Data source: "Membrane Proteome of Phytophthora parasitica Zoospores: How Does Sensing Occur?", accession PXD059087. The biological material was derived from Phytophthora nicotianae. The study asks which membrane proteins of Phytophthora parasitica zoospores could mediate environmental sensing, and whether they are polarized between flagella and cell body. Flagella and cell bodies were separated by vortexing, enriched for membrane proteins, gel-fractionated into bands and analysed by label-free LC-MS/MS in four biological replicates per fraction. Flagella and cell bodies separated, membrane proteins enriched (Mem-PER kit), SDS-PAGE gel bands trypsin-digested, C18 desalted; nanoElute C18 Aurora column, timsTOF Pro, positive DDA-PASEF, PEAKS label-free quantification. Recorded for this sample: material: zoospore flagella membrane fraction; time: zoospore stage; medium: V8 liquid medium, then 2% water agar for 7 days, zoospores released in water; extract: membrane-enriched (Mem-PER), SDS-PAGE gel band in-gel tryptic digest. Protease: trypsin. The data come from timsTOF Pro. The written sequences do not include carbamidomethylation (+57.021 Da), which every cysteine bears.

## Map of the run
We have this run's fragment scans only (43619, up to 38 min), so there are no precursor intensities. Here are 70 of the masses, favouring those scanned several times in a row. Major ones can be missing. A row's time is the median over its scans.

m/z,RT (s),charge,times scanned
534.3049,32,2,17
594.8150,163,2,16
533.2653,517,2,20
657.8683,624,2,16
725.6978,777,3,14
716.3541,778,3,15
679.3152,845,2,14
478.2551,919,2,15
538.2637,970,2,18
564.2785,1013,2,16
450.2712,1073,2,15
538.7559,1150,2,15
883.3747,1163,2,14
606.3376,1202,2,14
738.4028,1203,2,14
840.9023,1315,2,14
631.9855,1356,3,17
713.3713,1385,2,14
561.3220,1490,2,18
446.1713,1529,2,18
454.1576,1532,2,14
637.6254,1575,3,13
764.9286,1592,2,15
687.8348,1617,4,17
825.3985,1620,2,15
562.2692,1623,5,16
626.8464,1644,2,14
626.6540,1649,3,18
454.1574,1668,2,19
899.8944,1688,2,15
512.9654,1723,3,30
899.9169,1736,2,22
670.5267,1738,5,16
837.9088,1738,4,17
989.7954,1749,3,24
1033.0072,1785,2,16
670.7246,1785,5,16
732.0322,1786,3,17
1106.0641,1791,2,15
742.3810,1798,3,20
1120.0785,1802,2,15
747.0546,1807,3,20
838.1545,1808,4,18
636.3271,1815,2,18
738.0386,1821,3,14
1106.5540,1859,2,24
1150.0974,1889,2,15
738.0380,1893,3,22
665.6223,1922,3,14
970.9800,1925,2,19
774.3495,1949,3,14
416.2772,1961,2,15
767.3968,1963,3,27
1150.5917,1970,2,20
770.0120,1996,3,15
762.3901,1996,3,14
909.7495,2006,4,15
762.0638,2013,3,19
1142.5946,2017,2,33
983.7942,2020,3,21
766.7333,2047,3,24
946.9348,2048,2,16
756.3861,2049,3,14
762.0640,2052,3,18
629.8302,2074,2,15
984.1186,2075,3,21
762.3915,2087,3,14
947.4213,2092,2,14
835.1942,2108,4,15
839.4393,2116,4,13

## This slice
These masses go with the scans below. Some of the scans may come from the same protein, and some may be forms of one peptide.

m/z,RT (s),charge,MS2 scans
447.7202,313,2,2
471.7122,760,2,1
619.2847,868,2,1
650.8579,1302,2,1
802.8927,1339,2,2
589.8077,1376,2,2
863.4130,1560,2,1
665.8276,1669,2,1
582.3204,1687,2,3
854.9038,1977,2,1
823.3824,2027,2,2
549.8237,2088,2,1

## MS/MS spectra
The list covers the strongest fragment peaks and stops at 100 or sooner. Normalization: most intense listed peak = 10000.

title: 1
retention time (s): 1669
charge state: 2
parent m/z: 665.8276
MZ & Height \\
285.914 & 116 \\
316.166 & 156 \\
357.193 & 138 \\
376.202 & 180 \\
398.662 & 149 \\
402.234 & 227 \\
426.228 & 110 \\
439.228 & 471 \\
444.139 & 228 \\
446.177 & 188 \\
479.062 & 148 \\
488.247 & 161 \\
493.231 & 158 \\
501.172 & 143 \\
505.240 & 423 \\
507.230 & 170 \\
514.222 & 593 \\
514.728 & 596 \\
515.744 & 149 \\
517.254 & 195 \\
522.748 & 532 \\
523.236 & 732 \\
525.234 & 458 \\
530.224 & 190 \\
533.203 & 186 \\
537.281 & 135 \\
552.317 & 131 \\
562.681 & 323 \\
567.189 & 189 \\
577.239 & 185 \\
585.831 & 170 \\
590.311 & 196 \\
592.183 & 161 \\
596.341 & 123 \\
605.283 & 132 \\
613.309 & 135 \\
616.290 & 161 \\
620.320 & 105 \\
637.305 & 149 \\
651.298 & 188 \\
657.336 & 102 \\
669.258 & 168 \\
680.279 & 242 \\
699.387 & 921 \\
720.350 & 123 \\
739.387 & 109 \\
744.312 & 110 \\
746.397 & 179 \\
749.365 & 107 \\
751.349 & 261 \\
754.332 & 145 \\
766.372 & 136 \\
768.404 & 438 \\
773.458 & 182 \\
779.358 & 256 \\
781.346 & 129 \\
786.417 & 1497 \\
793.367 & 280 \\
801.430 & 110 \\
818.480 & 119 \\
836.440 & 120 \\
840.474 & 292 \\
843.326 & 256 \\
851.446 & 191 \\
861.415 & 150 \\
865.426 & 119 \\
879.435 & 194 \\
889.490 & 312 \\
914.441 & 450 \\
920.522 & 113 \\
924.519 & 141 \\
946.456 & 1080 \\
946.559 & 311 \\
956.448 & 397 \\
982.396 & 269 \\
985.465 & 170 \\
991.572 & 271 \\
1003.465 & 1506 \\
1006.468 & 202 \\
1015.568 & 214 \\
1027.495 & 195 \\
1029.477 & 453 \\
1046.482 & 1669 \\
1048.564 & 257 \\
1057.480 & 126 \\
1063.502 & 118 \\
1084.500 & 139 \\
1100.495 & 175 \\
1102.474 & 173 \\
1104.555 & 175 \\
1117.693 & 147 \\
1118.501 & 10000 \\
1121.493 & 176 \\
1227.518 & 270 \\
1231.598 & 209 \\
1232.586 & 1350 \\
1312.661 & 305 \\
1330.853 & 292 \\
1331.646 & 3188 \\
Fragment matches: {"y3": 439.228, "y4": 552.317, "y5": 699.387, "y6": 786.417, "y7": 946.456, "y8": 1003.465, "y9": 1118.501, "y10": 1231.598, "y10++": 616.290, "b7": 779.358, "y6-H2O": 768.404, "y8-H2O": 985.465, "y8-H2O++": 493.231, "y9-H2O": 1100.495, "a7": 751.349}
Potential peptides:
1. VIDGCSFLYTR, probability 99%

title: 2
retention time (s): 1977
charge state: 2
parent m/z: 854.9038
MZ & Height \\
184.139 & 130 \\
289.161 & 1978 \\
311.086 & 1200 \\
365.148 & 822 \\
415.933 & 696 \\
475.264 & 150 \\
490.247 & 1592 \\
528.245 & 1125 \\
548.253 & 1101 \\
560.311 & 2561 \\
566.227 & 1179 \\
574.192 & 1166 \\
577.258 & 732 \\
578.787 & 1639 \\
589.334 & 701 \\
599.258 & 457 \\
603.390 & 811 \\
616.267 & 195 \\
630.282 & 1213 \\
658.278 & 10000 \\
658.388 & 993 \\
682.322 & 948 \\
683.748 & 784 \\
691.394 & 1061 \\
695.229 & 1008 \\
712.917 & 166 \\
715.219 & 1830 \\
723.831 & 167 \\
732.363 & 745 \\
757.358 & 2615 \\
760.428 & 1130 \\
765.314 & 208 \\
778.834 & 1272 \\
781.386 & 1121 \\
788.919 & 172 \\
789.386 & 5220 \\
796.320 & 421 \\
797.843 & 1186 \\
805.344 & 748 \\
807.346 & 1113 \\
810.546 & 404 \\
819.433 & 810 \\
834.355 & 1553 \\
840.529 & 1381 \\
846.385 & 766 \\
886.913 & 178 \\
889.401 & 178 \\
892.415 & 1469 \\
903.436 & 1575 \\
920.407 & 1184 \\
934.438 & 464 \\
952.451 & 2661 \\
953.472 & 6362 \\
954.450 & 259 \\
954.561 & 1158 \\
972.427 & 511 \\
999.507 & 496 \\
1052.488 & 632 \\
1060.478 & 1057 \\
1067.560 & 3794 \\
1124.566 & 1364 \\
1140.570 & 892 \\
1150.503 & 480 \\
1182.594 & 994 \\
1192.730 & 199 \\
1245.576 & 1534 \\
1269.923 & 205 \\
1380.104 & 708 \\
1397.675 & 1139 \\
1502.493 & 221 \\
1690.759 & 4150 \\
Fragment matches: {"y2": 289.161, "y5": 560.311, "y7": 732.363, "y8": 789.386, "y9": 952.451, "b6": 658.278, "b7": 757.358, "b8": 920.407, "y9-H2O": 934.438, "a8": 892.415, "p-NH3++": 846.385}
Potential peptides:
1. (pyro)-QIGDNFVYGGDTAVNR, probability 90%

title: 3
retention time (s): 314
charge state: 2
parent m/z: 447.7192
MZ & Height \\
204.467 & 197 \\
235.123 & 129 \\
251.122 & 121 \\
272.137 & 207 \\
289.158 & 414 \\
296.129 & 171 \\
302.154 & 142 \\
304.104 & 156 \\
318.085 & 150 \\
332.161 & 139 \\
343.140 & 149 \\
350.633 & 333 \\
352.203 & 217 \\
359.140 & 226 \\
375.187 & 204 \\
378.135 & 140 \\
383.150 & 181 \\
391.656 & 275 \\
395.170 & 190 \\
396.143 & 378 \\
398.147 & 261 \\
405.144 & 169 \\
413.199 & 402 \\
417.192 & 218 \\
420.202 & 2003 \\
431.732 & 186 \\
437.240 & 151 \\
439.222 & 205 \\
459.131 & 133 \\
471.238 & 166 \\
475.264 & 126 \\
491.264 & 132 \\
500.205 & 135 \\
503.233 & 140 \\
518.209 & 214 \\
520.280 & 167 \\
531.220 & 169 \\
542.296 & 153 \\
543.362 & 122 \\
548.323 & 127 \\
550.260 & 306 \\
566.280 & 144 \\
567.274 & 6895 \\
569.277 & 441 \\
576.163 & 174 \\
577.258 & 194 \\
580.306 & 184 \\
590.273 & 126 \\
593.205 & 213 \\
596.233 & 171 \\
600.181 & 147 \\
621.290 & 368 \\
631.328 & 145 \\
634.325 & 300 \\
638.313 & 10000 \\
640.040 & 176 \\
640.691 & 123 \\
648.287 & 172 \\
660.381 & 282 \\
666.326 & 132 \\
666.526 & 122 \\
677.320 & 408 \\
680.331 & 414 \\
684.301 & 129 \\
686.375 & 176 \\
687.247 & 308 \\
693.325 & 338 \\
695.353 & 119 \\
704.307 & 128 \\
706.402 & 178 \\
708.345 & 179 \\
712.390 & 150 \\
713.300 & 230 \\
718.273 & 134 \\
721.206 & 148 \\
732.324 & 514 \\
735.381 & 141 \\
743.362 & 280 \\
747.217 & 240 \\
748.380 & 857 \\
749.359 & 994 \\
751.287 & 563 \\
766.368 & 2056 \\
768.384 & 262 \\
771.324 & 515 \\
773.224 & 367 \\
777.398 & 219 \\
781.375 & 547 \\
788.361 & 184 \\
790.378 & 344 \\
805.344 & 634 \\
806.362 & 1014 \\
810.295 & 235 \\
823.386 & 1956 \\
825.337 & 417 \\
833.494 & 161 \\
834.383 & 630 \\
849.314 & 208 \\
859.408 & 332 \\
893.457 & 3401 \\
Fragment matches: {"y2": 289.158, "y3": 420.202, "y4": 567.274, "y5": 638.313, "y6": 766.368, "y7": 823.386, "y2-NH3": 272.137, "y5-NH3": 621.290, "y7-NH3": 806.362}
Potential peptides:
1. AGQAFMNR, probability 99%

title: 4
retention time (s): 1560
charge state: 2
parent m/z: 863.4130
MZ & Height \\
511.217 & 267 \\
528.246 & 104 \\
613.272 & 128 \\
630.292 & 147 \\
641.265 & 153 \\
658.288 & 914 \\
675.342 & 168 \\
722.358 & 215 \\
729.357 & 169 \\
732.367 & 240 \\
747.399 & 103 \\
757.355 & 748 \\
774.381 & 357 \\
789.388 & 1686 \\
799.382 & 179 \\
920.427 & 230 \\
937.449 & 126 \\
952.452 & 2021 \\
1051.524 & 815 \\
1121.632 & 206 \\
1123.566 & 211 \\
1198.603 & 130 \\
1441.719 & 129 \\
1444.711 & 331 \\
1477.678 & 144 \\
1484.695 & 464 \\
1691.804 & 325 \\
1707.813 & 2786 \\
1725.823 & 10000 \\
Relative to scan 2, this peptide measures about 17.02 Da heavier. Shared peaks include that scan's y7, y8 and y9. Moved by the same mass: that scan's b7 to 774.381.
Fragment matches: {"y6": 675.342, "y7": 732.367, "y8": 789.388, "y9": 952.452, "y10": 1051.524, "y11": 1198.603, "y14": 1484.695, "y15++": 799.382, "b5": 528.246, "b7": 774.381, "b8": 937.449, "b5-NH3": 511.217, "b6-NH3": 658.288, "b7-NH3": 757.355, "b8-NH3": 920.427, "p": 1725.823}
Potential peptides:
1. QIGDNFVYGGDTAVNR, probability 99%

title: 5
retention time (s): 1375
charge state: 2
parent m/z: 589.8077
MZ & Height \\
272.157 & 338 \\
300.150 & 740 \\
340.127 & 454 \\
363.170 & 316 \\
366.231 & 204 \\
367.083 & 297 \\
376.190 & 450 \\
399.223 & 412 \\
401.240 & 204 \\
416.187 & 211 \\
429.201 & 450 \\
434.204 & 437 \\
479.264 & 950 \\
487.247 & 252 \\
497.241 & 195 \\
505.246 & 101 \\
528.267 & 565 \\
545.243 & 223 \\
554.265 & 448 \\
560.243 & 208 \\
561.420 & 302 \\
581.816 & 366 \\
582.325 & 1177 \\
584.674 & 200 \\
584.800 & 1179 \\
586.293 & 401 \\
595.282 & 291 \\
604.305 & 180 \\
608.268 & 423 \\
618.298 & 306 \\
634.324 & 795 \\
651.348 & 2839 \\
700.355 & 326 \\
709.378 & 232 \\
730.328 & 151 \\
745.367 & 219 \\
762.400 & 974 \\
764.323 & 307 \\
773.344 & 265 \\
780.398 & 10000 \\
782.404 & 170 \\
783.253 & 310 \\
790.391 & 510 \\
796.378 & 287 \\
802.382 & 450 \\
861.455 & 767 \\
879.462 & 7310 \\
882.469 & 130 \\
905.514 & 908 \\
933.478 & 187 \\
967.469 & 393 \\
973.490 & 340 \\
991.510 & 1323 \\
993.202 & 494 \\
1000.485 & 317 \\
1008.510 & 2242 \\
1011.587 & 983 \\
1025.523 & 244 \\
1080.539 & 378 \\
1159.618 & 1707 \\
Fragment matches: {"y4": 479.264, "y6": 651.348, "y7": 780.398, "y8": 879.462, "y9": 1008.510, "b3": 300.150, "b4": 399.223, "b5": 528.267, "b7": 700.355, "y6-NH3": 634.324, "y8-H2O": 861.455, "b8-H2O": 796.378, "a3": 272.157, "int. TNF": 363.170, "int. EVEA": 429.201, "int. ATNF": 434.204}
Potential peptides:
1. GLEVEATNFAK, probability 99%

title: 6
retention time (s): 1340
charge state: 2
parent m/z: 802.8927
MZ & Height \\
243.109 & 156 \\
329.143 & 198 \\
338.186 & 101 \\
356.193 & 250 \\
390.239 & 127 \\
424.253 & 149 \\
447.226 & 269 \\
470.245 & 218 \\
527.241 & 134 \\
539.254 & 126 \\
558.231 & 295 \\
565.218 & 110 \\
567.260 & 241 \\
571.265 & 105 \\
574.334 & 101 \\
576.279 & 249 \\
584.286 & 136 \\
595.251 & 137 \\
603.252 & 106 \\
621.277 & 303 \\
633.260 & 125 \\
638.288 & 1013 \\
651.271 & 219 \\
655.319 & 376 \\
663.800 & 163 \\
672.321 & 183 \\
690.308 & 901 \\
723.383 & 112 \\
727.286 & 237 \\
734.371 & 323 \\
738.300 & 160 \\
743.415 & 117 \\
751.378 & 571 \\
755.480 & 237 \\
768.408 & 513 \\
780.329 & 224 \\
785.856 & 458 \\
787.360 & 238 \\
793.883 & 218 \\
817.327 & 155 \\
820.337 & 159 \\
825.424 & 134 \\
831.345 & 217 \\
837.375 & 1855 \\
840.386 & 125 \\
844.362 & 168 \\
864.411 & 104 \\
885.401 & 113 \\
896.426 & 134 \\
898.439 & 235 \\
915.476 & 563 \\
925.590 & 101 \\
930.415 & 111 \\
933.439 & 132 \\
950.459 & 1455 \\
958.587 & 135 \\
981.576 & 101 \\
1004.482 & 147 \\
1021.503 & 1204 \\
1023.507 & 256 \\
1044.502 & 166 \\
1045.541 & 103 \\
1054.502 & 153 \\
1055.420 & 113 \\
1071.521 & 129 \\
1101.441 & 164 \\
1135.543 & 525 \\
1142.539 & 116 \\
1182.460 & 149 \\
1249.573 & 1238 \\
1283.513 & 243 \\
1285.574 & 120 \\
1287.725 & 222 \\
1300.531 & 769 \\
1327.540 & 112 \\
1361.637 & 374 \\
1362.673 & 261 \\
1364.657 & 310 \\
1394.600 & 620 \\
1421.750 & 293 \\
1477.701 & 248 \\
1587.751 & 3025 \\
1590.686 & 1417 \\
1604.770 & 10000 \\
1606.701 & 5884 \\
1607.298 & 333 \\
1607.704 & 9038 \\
Fragment matches: {"y5": 447.226, "y7": 690.308, "y8": 837.375, "y9": 950.459, "y10": 1021.503, "y11": 1135.543, "y12": 1249.573, "y13": 1362.673, "b3": 243.109, "b4": 356.193, "b5": 470.245, "b6": 584.286, "b7": 655.319, "b8": 768.408, "b9": 915.476, "y8-NH3": 820.337, "y9-NH3": 933.439, "y10-NH3": 1004.482, "b4-H2O": 338.186, "b6-NH3": 567.260, "b7-NH3": 638.288, "b8-NH3": 751.378, "b9-NH3": 898.439, "p-H2O++": 793.883, "p": 1604.770}
Potential peptides:
1. AGNINNALFNEGADGK, probability 99%

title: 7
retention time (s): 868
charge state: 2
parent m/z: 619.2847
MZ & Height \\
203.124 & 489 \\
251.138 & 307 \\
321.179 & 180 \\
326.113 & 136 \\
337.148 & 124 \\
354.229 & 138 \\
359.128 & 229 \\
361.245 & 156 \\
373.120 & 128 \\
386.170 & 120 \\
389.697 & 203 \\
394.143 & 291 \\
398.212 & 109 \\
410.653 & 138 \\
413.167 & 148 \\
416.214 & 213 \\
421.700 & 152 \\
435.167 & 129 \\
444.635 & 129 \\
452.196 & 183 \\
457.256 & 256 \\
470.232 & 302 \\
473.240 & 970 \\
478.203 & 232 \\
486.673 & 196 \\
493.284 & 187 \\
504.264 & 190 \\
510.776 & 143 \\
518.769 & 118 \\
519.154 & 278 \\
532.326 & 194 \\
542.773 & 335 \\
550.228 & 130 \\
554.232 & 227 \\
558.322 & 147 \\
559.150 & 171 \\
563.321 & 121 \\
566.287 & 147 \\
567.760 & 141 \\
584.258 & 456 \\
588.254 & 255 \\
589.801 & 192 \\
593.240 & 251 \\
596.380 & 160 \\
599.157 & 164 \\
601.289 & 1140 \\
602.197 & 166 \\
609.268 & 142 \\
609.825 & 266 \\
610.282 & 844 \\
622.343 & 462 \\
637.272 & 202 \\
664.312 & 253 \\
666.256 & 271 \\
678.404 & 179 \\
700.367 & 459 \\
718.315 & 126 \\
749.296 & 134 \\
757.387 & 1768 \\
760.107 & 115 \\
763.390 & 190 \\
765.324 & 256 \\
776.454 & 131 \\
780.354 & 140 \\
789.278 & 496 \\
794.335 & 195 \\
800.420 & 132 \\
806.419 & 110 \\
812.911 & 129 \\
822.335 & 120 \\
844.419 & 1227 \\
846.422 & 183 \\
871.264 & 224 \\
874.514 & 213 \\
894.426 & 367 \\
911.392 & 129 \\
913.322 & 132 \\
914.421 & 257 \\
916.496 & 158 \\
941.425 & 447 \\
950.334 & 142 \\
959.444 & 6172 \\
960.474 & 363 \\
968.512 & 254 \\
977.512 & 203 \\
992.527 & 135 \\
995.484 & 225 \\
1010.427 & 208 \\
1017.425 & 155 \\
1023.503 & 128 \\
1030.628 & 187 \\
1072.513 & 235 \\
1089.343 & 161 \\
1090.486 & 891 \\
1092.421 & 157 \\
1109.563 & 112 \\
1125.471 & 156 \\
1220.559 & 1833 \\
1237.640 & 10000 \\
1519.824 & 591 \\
Fragment matches: {"y4": 416.214, "y5": 473.240, "y6": 601.289, "y7": 700.367, "y8": 757.387, "y9": 844.419, "y10": 959.444, "y11": 1090.486, "b3": 394.143, "b6": 637.272, "b7": 765.324, "b8": 822.335, "y10-H2O": 941.425, "a6": 609.268, "p-H2O++": 610.282}
Potential peptides:
1. FMDSGVQGPDGK, probability 99%

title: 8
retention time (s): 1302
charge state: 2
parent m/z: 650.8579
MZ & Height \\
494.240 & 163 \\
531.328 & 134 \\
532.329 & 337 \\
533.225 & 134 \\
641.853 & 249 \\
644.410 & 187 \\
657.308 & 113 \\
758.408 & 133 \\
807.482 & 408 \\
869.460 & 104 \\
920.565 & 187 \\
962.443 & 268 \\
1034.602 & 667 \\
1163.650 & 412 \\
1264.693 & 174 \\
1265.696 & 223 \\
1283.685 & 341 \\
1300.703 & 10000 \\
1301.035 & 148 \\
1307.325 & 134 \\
Fragment matches: {"y5": 531.328, "y6": 644.410, "y7": 807.482, "y8": 920.565, "y9": 1034.602, "y10": 1163.650, "b4": 494.240, "b5": 657.308, "b7": 869.460, "p-H2O++": 641.853}
Potential peptides:
1. HENLYLVAVSR, probability 99%

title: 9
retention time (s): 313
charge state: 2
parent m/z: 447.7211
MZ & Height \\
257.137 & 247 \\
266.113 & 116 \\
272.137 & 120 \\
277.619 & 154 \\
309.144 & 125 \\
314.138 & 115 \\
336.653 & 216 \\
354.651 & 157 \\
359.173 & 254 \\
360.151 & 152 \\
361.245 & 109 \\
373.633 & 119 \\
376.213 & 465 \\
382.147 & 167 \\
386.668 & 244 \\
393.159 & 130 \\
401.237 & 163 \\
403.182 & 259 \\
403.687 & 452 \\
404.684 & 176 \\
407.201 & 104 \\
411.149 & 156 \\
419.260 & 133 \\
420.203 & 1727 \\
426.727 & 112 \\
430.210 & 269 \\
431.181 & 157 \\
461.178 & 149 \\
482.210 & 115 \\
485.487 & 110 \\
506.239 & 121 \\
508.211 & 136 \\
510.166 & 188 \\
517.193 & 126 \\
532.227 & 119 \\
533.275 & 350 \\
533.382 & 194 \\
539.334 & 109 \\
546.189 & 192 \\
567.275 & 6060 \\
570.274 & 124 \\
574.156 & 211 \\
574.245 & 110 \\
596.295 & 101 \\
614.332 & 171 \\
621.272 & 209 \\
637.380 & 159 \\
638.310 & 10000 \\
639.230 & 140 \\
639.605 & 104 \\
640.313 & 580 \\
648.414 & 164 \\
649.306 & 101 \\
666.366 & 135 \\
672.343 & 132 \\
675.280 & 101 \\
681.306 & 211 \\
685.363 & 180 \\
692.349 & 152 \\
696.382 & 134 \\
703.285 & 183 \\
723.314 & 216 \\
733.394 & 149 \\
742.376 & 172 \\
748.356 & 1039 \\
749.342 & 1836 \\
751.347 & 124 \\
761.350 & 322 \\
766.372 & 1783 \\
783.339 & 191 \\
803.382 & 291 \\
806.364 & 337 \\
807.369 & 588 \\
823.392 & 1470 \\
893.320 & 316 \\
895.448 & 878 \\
Same precursor as scan 3 and at about the same time. Recurring here: that scan's y3, y4, y5, y6 and y7.
Fragment matches: {"y3": 420.203, "y4": 567.275, "y5": 638.310, "y6": 766.372, "y7": 823.392, "y2-NH3": 272.137, "y3-NH3": 403.182, "y6-NH3": 749.342, "y7-NH3": 806.364, "y7-NH3++": 403.687, "b7-NH3": 703.285, "int. FMN": 393.159}
Potential peptides:
1. AGQAFMNR, probability 99%

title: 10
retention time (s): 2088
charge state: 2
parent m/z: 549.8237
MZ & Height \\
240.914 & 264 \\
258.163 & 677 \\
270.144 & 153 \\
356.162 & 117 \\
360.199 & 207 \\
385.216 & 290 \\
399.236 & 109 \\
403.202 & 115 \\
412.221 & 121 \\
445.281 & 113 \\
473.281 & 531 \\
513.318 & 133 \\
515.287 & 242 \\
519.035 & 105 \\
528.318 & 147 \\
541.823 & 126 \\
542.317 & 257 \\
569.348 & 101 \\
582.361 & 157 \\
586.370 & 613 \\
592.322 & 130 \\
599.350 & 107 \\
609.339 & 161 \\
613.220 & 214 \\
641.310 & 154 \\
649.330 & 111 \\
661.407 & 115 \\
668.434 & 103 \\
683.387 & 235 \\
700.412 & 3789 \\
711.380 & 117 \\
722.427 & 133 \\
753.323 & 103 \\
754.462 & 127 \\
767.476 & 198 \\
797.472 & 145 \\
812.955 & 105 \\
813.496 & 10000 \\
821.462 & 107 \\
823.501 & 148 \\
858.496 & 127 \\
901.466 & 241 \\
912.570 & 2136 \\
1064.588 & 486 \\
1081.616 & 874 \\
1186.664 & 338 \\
Fragment matches: {"y3": 360.199, "y4": 473.281, "y5": 586.370, "y6": 700.412, "y7": 813.496, "y8": 912.570, "b3": 399.236, "y5-NH3": 569.348, "y6-NH3": 683.387, "b5-NH3": 609.339, "b6-NH3": 722.427, "a2": 258.163}
Potential peptides:
1. WVLNLLANR, probability 99%

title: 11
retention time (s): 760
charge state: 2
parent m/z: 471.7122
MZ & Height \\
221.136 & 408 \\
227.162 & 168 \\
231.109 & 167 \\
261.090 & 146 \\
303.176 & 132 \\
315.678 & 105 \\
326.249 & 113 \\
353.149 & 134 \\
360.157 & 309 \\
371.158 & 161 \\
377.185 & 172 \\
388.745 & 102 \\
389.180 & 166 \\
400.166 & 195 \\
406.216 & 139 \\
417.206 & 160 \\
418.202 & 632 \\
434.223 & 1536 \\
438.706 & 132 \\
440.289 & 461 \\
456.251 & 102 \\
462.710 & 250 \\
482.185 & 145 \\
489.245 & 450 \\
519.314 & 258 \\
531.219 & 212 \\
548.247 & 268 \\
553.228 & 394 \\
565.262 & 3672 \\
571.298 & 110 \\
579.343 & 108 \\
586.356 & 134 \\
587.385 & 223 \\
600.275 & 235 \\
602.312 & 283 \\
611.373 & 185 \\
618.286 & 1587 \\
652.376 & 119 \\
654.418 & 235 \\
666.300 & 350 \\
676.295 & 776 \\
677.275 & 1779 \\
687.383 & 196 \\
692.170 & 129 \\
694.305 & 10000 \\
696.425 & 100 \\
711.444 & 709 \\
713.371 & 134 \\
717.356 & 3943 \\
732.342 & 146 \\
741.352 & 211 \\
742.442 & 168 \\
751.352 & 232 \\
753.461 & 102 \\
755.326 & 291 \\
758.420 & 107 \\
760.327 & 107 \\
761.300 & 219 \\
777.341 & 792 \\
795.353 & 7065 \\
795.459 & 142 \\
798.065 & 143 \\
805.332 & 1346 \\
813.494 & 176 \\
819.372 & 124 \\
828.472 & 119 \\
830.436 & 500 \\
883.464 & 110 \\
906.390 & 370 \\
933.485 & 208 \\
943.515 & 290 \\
Fragment matches: {"y2": 303.176, "y3": 434.223, "y4": 565.262, "y5": 694.305, "y6": 795.353, "y5-H2O": 676.295, "y5-NH3": 677.275, "y6-H2O": 777.341, "b3-H2O": 360.157, "p-H2O++": 462.710, "int. EM": 261.090}
Potential peptides:
1. FTEMMQR, probability 99%

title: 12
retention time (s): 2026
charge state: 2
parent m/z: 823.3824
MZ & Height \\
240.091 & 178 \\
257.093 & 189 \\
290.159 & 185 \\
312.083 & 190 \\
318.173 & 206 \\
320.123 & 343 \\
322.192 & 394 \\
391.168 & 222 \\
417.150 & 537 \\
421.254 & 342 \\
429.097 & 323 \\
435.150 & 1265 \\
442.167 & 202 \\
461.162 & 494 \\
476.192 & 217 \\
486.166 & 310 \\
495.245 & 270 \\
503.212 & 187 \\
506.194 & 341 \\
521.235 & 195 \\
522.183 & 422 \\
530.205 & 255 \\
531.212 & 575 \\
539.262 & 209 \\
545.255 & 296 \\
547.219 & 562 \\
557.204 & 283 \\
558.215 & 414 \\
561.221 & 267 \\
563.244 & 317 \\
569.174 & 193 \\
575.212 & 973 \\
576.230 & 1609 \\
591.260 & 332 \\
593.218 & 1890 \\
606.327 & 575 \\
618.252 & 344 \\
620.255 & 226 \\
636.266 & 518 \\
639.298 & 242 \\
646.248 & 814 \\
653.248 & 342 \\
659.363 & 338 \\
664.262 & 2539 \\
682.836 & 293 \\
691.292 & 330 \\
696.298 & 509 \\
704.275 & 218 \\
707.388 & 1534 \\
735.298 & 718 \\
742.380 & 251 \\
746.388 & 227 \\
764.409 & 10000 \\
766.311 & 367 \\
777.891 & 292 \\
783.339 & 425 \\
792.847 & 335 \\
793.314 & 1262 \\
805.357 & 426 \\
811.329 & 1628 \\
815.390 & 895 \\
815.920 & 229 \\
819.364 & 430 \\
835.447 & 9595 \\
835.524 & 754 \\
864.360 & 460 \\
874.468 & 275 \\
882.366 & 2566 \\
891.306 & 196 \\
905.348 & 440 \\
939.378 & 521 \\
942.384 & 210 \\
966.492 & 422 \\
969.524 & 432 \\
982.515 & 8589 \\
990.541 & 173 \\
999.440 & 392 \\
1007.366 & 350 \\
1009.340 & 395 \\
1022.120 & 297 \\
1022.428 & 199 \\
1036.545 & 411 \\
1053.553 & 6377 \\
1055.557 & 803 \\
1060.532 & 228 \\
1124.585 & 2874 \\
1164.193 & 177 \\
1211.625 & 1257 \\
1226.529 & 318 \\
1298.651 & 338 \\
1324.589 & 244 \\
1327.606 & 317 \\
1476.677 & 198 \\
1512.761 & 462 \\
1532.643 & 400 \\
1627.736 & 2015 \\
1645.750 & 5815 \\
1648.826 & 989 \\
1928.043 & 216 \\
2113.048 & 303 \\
Fragment matches: {"y2": 322.192, "y3": 421.254, "y5": 606.327, "y6": 707.388, "y7": 764.409, "y8": 835.447, "y9": 982.515, "y10": 1053.553, "y11": 1124.585, "y12": 1211.625, "b3": 320.123, "b4": 435.150, "b5": 522.183, "b6": 593.218, "b7": 664.262, "b8": 811.329, "b9": 882.366, "b10": 939.378, "b14": 1324.589, "y7-H2O": 746.388, "b6-H2O": 575.212, "b7-H2O": 646.248, "b8-H2O": 793.314, "b9-H2O": 864.360, "b11-H2O": 1022.428, "a7": 636.266, "a8": 783.339}
Potential peptides:
1. DGFDSAAFAGTNAVFR, probability 99%

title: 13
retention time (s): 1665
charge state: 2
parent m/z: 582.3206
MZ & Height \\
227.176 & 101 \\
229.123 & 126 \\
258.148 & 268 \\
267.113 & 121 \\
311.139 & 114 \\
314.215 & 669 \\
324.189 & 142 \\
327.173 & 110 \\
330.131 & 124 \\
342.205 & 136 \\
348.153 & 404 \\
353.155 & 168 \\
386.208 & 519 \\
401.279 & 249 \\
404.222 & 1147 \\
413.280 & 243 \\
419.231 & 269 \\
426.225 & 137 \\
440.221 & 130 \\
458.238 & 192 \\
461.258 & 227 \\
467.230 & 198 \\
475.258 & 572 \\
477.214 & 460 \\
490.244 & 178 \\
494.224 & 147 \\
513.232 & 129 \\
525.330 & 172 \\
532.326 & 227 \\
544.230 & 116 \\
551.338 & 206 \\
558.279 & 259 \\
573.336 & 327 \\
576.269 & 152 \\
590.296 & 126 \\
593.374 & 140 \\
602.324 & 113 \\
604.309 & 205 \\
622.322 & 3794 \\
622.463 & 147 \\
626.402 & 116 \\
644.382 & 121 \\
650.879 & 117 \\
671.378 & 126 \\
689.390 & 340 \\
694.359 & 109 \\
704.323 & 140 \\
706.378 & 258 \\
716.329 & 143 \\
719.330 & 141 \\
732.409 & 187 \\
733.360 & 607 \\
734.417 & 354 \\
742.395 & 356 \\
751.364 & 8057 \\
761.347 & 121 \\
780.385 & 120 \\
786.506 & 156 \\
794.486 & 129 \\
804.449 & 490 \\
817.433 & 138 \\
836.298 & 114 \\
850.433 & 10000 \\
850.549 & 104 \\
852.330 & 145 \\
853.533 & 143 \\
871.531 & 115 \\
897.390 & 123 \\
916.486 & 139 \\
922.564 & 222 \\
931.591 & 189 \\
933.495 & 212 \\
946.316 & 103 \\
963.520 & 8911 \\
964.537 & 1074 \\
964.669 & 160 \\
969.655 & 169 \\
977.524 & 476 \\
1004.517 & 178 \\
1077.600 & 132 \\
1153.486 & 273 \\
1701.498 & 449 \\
Fragment matches: {"y3": 404.222, "y4": 475.258, "y5": 622.322, "y6": 751.364, "y7": 850.433, "y8": 963.520, "b3": 314.215, "b4": 413.280, "b6": 689.390, "y2-NH3": 258.148, "y3-H2O": 386.208, "y5-H2O": 604.309, "y6-H2O": 733.360, "b6-H2O": 671.378, "int. II": 227.176, "int. IVE": 342.205}
Potential peptides:
1. SIIVEFAEQK, probability 99%

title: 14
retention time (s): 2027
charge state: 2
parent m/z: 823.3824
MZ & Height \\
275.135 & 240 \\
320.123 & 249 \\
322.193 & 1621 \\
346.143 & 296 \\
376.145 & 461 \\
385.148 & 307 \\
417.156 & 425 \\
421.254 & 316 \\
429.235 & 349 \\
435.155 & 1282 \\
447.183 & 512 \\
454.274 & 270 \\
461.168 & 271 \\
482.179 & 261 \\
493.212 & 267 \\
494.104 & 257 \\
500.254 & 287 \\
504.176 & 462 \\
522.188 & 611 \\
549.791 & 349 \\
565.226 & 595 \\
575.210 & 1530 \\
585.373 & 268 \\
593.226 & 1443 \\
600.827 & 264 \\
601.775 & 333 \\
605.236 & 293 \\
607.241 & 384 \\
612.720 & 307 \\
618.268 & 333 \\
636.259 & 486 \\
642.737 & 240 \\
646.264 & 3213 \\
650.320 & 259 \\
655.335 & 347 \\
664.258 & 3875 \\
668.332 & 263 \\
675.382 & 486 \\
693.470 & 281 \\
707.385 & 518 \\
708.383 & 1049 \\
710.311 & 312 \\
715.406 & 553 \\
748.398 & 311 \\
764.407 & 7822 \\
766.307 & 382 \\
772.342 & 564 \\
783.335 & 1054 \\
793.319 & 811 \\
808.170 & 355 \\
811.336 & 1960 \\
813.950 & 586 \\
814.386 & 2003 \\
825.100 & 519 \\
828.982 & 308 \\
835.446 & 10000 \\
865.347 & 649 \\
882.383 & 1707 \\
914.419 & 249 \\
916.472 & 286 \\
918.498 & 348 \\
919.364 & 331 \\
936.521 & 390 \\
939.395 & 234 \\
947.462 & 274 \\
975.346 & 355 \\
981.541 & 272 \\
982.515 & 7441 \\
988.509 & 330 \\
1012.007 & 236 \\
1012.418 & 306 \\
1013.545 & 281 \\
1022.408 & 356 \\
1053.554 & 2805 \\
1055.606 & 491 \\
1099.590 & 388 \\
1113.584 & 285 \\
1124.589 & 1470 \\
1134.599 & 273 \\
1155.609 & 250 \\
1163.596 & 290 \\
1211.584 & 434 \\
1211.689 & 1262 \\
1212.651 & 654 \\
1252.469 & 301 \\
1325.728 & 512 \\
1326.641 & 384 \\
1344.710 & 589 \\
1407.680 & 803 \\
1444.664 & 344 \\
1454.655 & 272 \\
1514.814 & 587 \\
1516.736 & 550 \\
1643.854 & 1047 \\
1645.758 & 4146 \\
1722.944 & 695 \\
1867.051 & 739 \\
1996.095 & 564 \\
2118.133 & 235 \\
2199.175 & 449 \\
Same precursor as scan 12 and at about the same time. Recurring here: scan 12's y2, y3, y6, y7, y8, y9, y10 and y11.
Fragment matches: {"y2": 322.193, "y3": 421.254, "y6": 707.385, "y7": 764.407, "y8": 835.446, "y9": 982.515, "y10": 1053.554, "y11": 1124.589, "y13": 1326.641, "b3": 320.123, "b4": 435.155, "b5": 522.188, "b6": 593.226, "b7": 664.258, "b8": 811.336, "b10": 939.395, "b5-H2O": 504.176, "b6-H2O": 575.210, "b8-H2O": 793.319, "b11-H2O": 1022.408, "a6": 565.226, "a8": 783.335, "p-H2O++": 814.386, "p": 1645.758}
Potential peptides:
1. DGFDSAAFAGTNAVFR, probability 99%

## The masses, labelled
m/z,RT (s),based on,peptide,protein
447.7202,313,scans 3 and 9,AGQAFMNR,"Trifunctional enzyme subunit alpha, mitochondrial (W2LUA9)"
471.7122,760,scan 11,FTEMMQR,"Trifunctional enzyme subunit alpha, mitochondrial (W2LUA9)"
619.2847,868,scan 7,FMDSGVQGPDGK,CesA3
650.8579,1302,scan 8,HENLYLVAVSR,MHD domain-containing protein (W2JXT8)
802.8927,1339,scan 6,AGNINNALFNEGADGK,CesA3
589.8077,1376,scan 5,GLEVEATNFAK,"Trifunctional enzyme subunit alpha, mitochondrial (W2LUA9)"
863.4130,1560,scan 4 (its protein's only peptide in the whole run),QIGDNFVYGGDTAVNR,L-type lectin-like domain-containing protein (W2GC14) (rests on one peptide)
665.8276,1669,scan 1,VIDGCSFLYTR,MHD domain-containing protein (W2JXT8)
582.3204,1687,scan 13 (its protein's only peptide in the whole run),SIIVEFAEQK,Eukaryotic translation initiation factor 5B (W2J418) (rests on one peptide)
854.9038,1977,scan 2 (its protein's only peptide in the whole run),(pyro)-QIGDNFVYGGDTAVNR,L-type lectin-like domain-containing protein (W2GC14) (rests on one peptide)
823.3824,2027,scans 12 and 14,DGFDSAAFAGTNAVFR,CesA3
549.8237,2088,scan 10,WVLNLLANR,CesA3

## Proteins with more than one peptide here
- Scans 1 and 8: 2 peptides of MHD domain-containing protein (L914_00285, W2JXT8). These scans cover residues 50-71 of its 437 residues.
- Scans 3, 5, 9 and 11: 3 peptides of Trifunctional enzyme subunit alpha, mitochondrial (L914_02429, W2LUA9). These scans cover residues 117-124, 298-308 and 713-719 of its 747 residues.
- Scans 6, 7, 10, 12 and 14: 4 peptides of Cellulose synthase 3 (CesA3, W2K5C6). These scans cover residues 361-372, 696-711, 795-810 and 970-978 of its 1142 residues.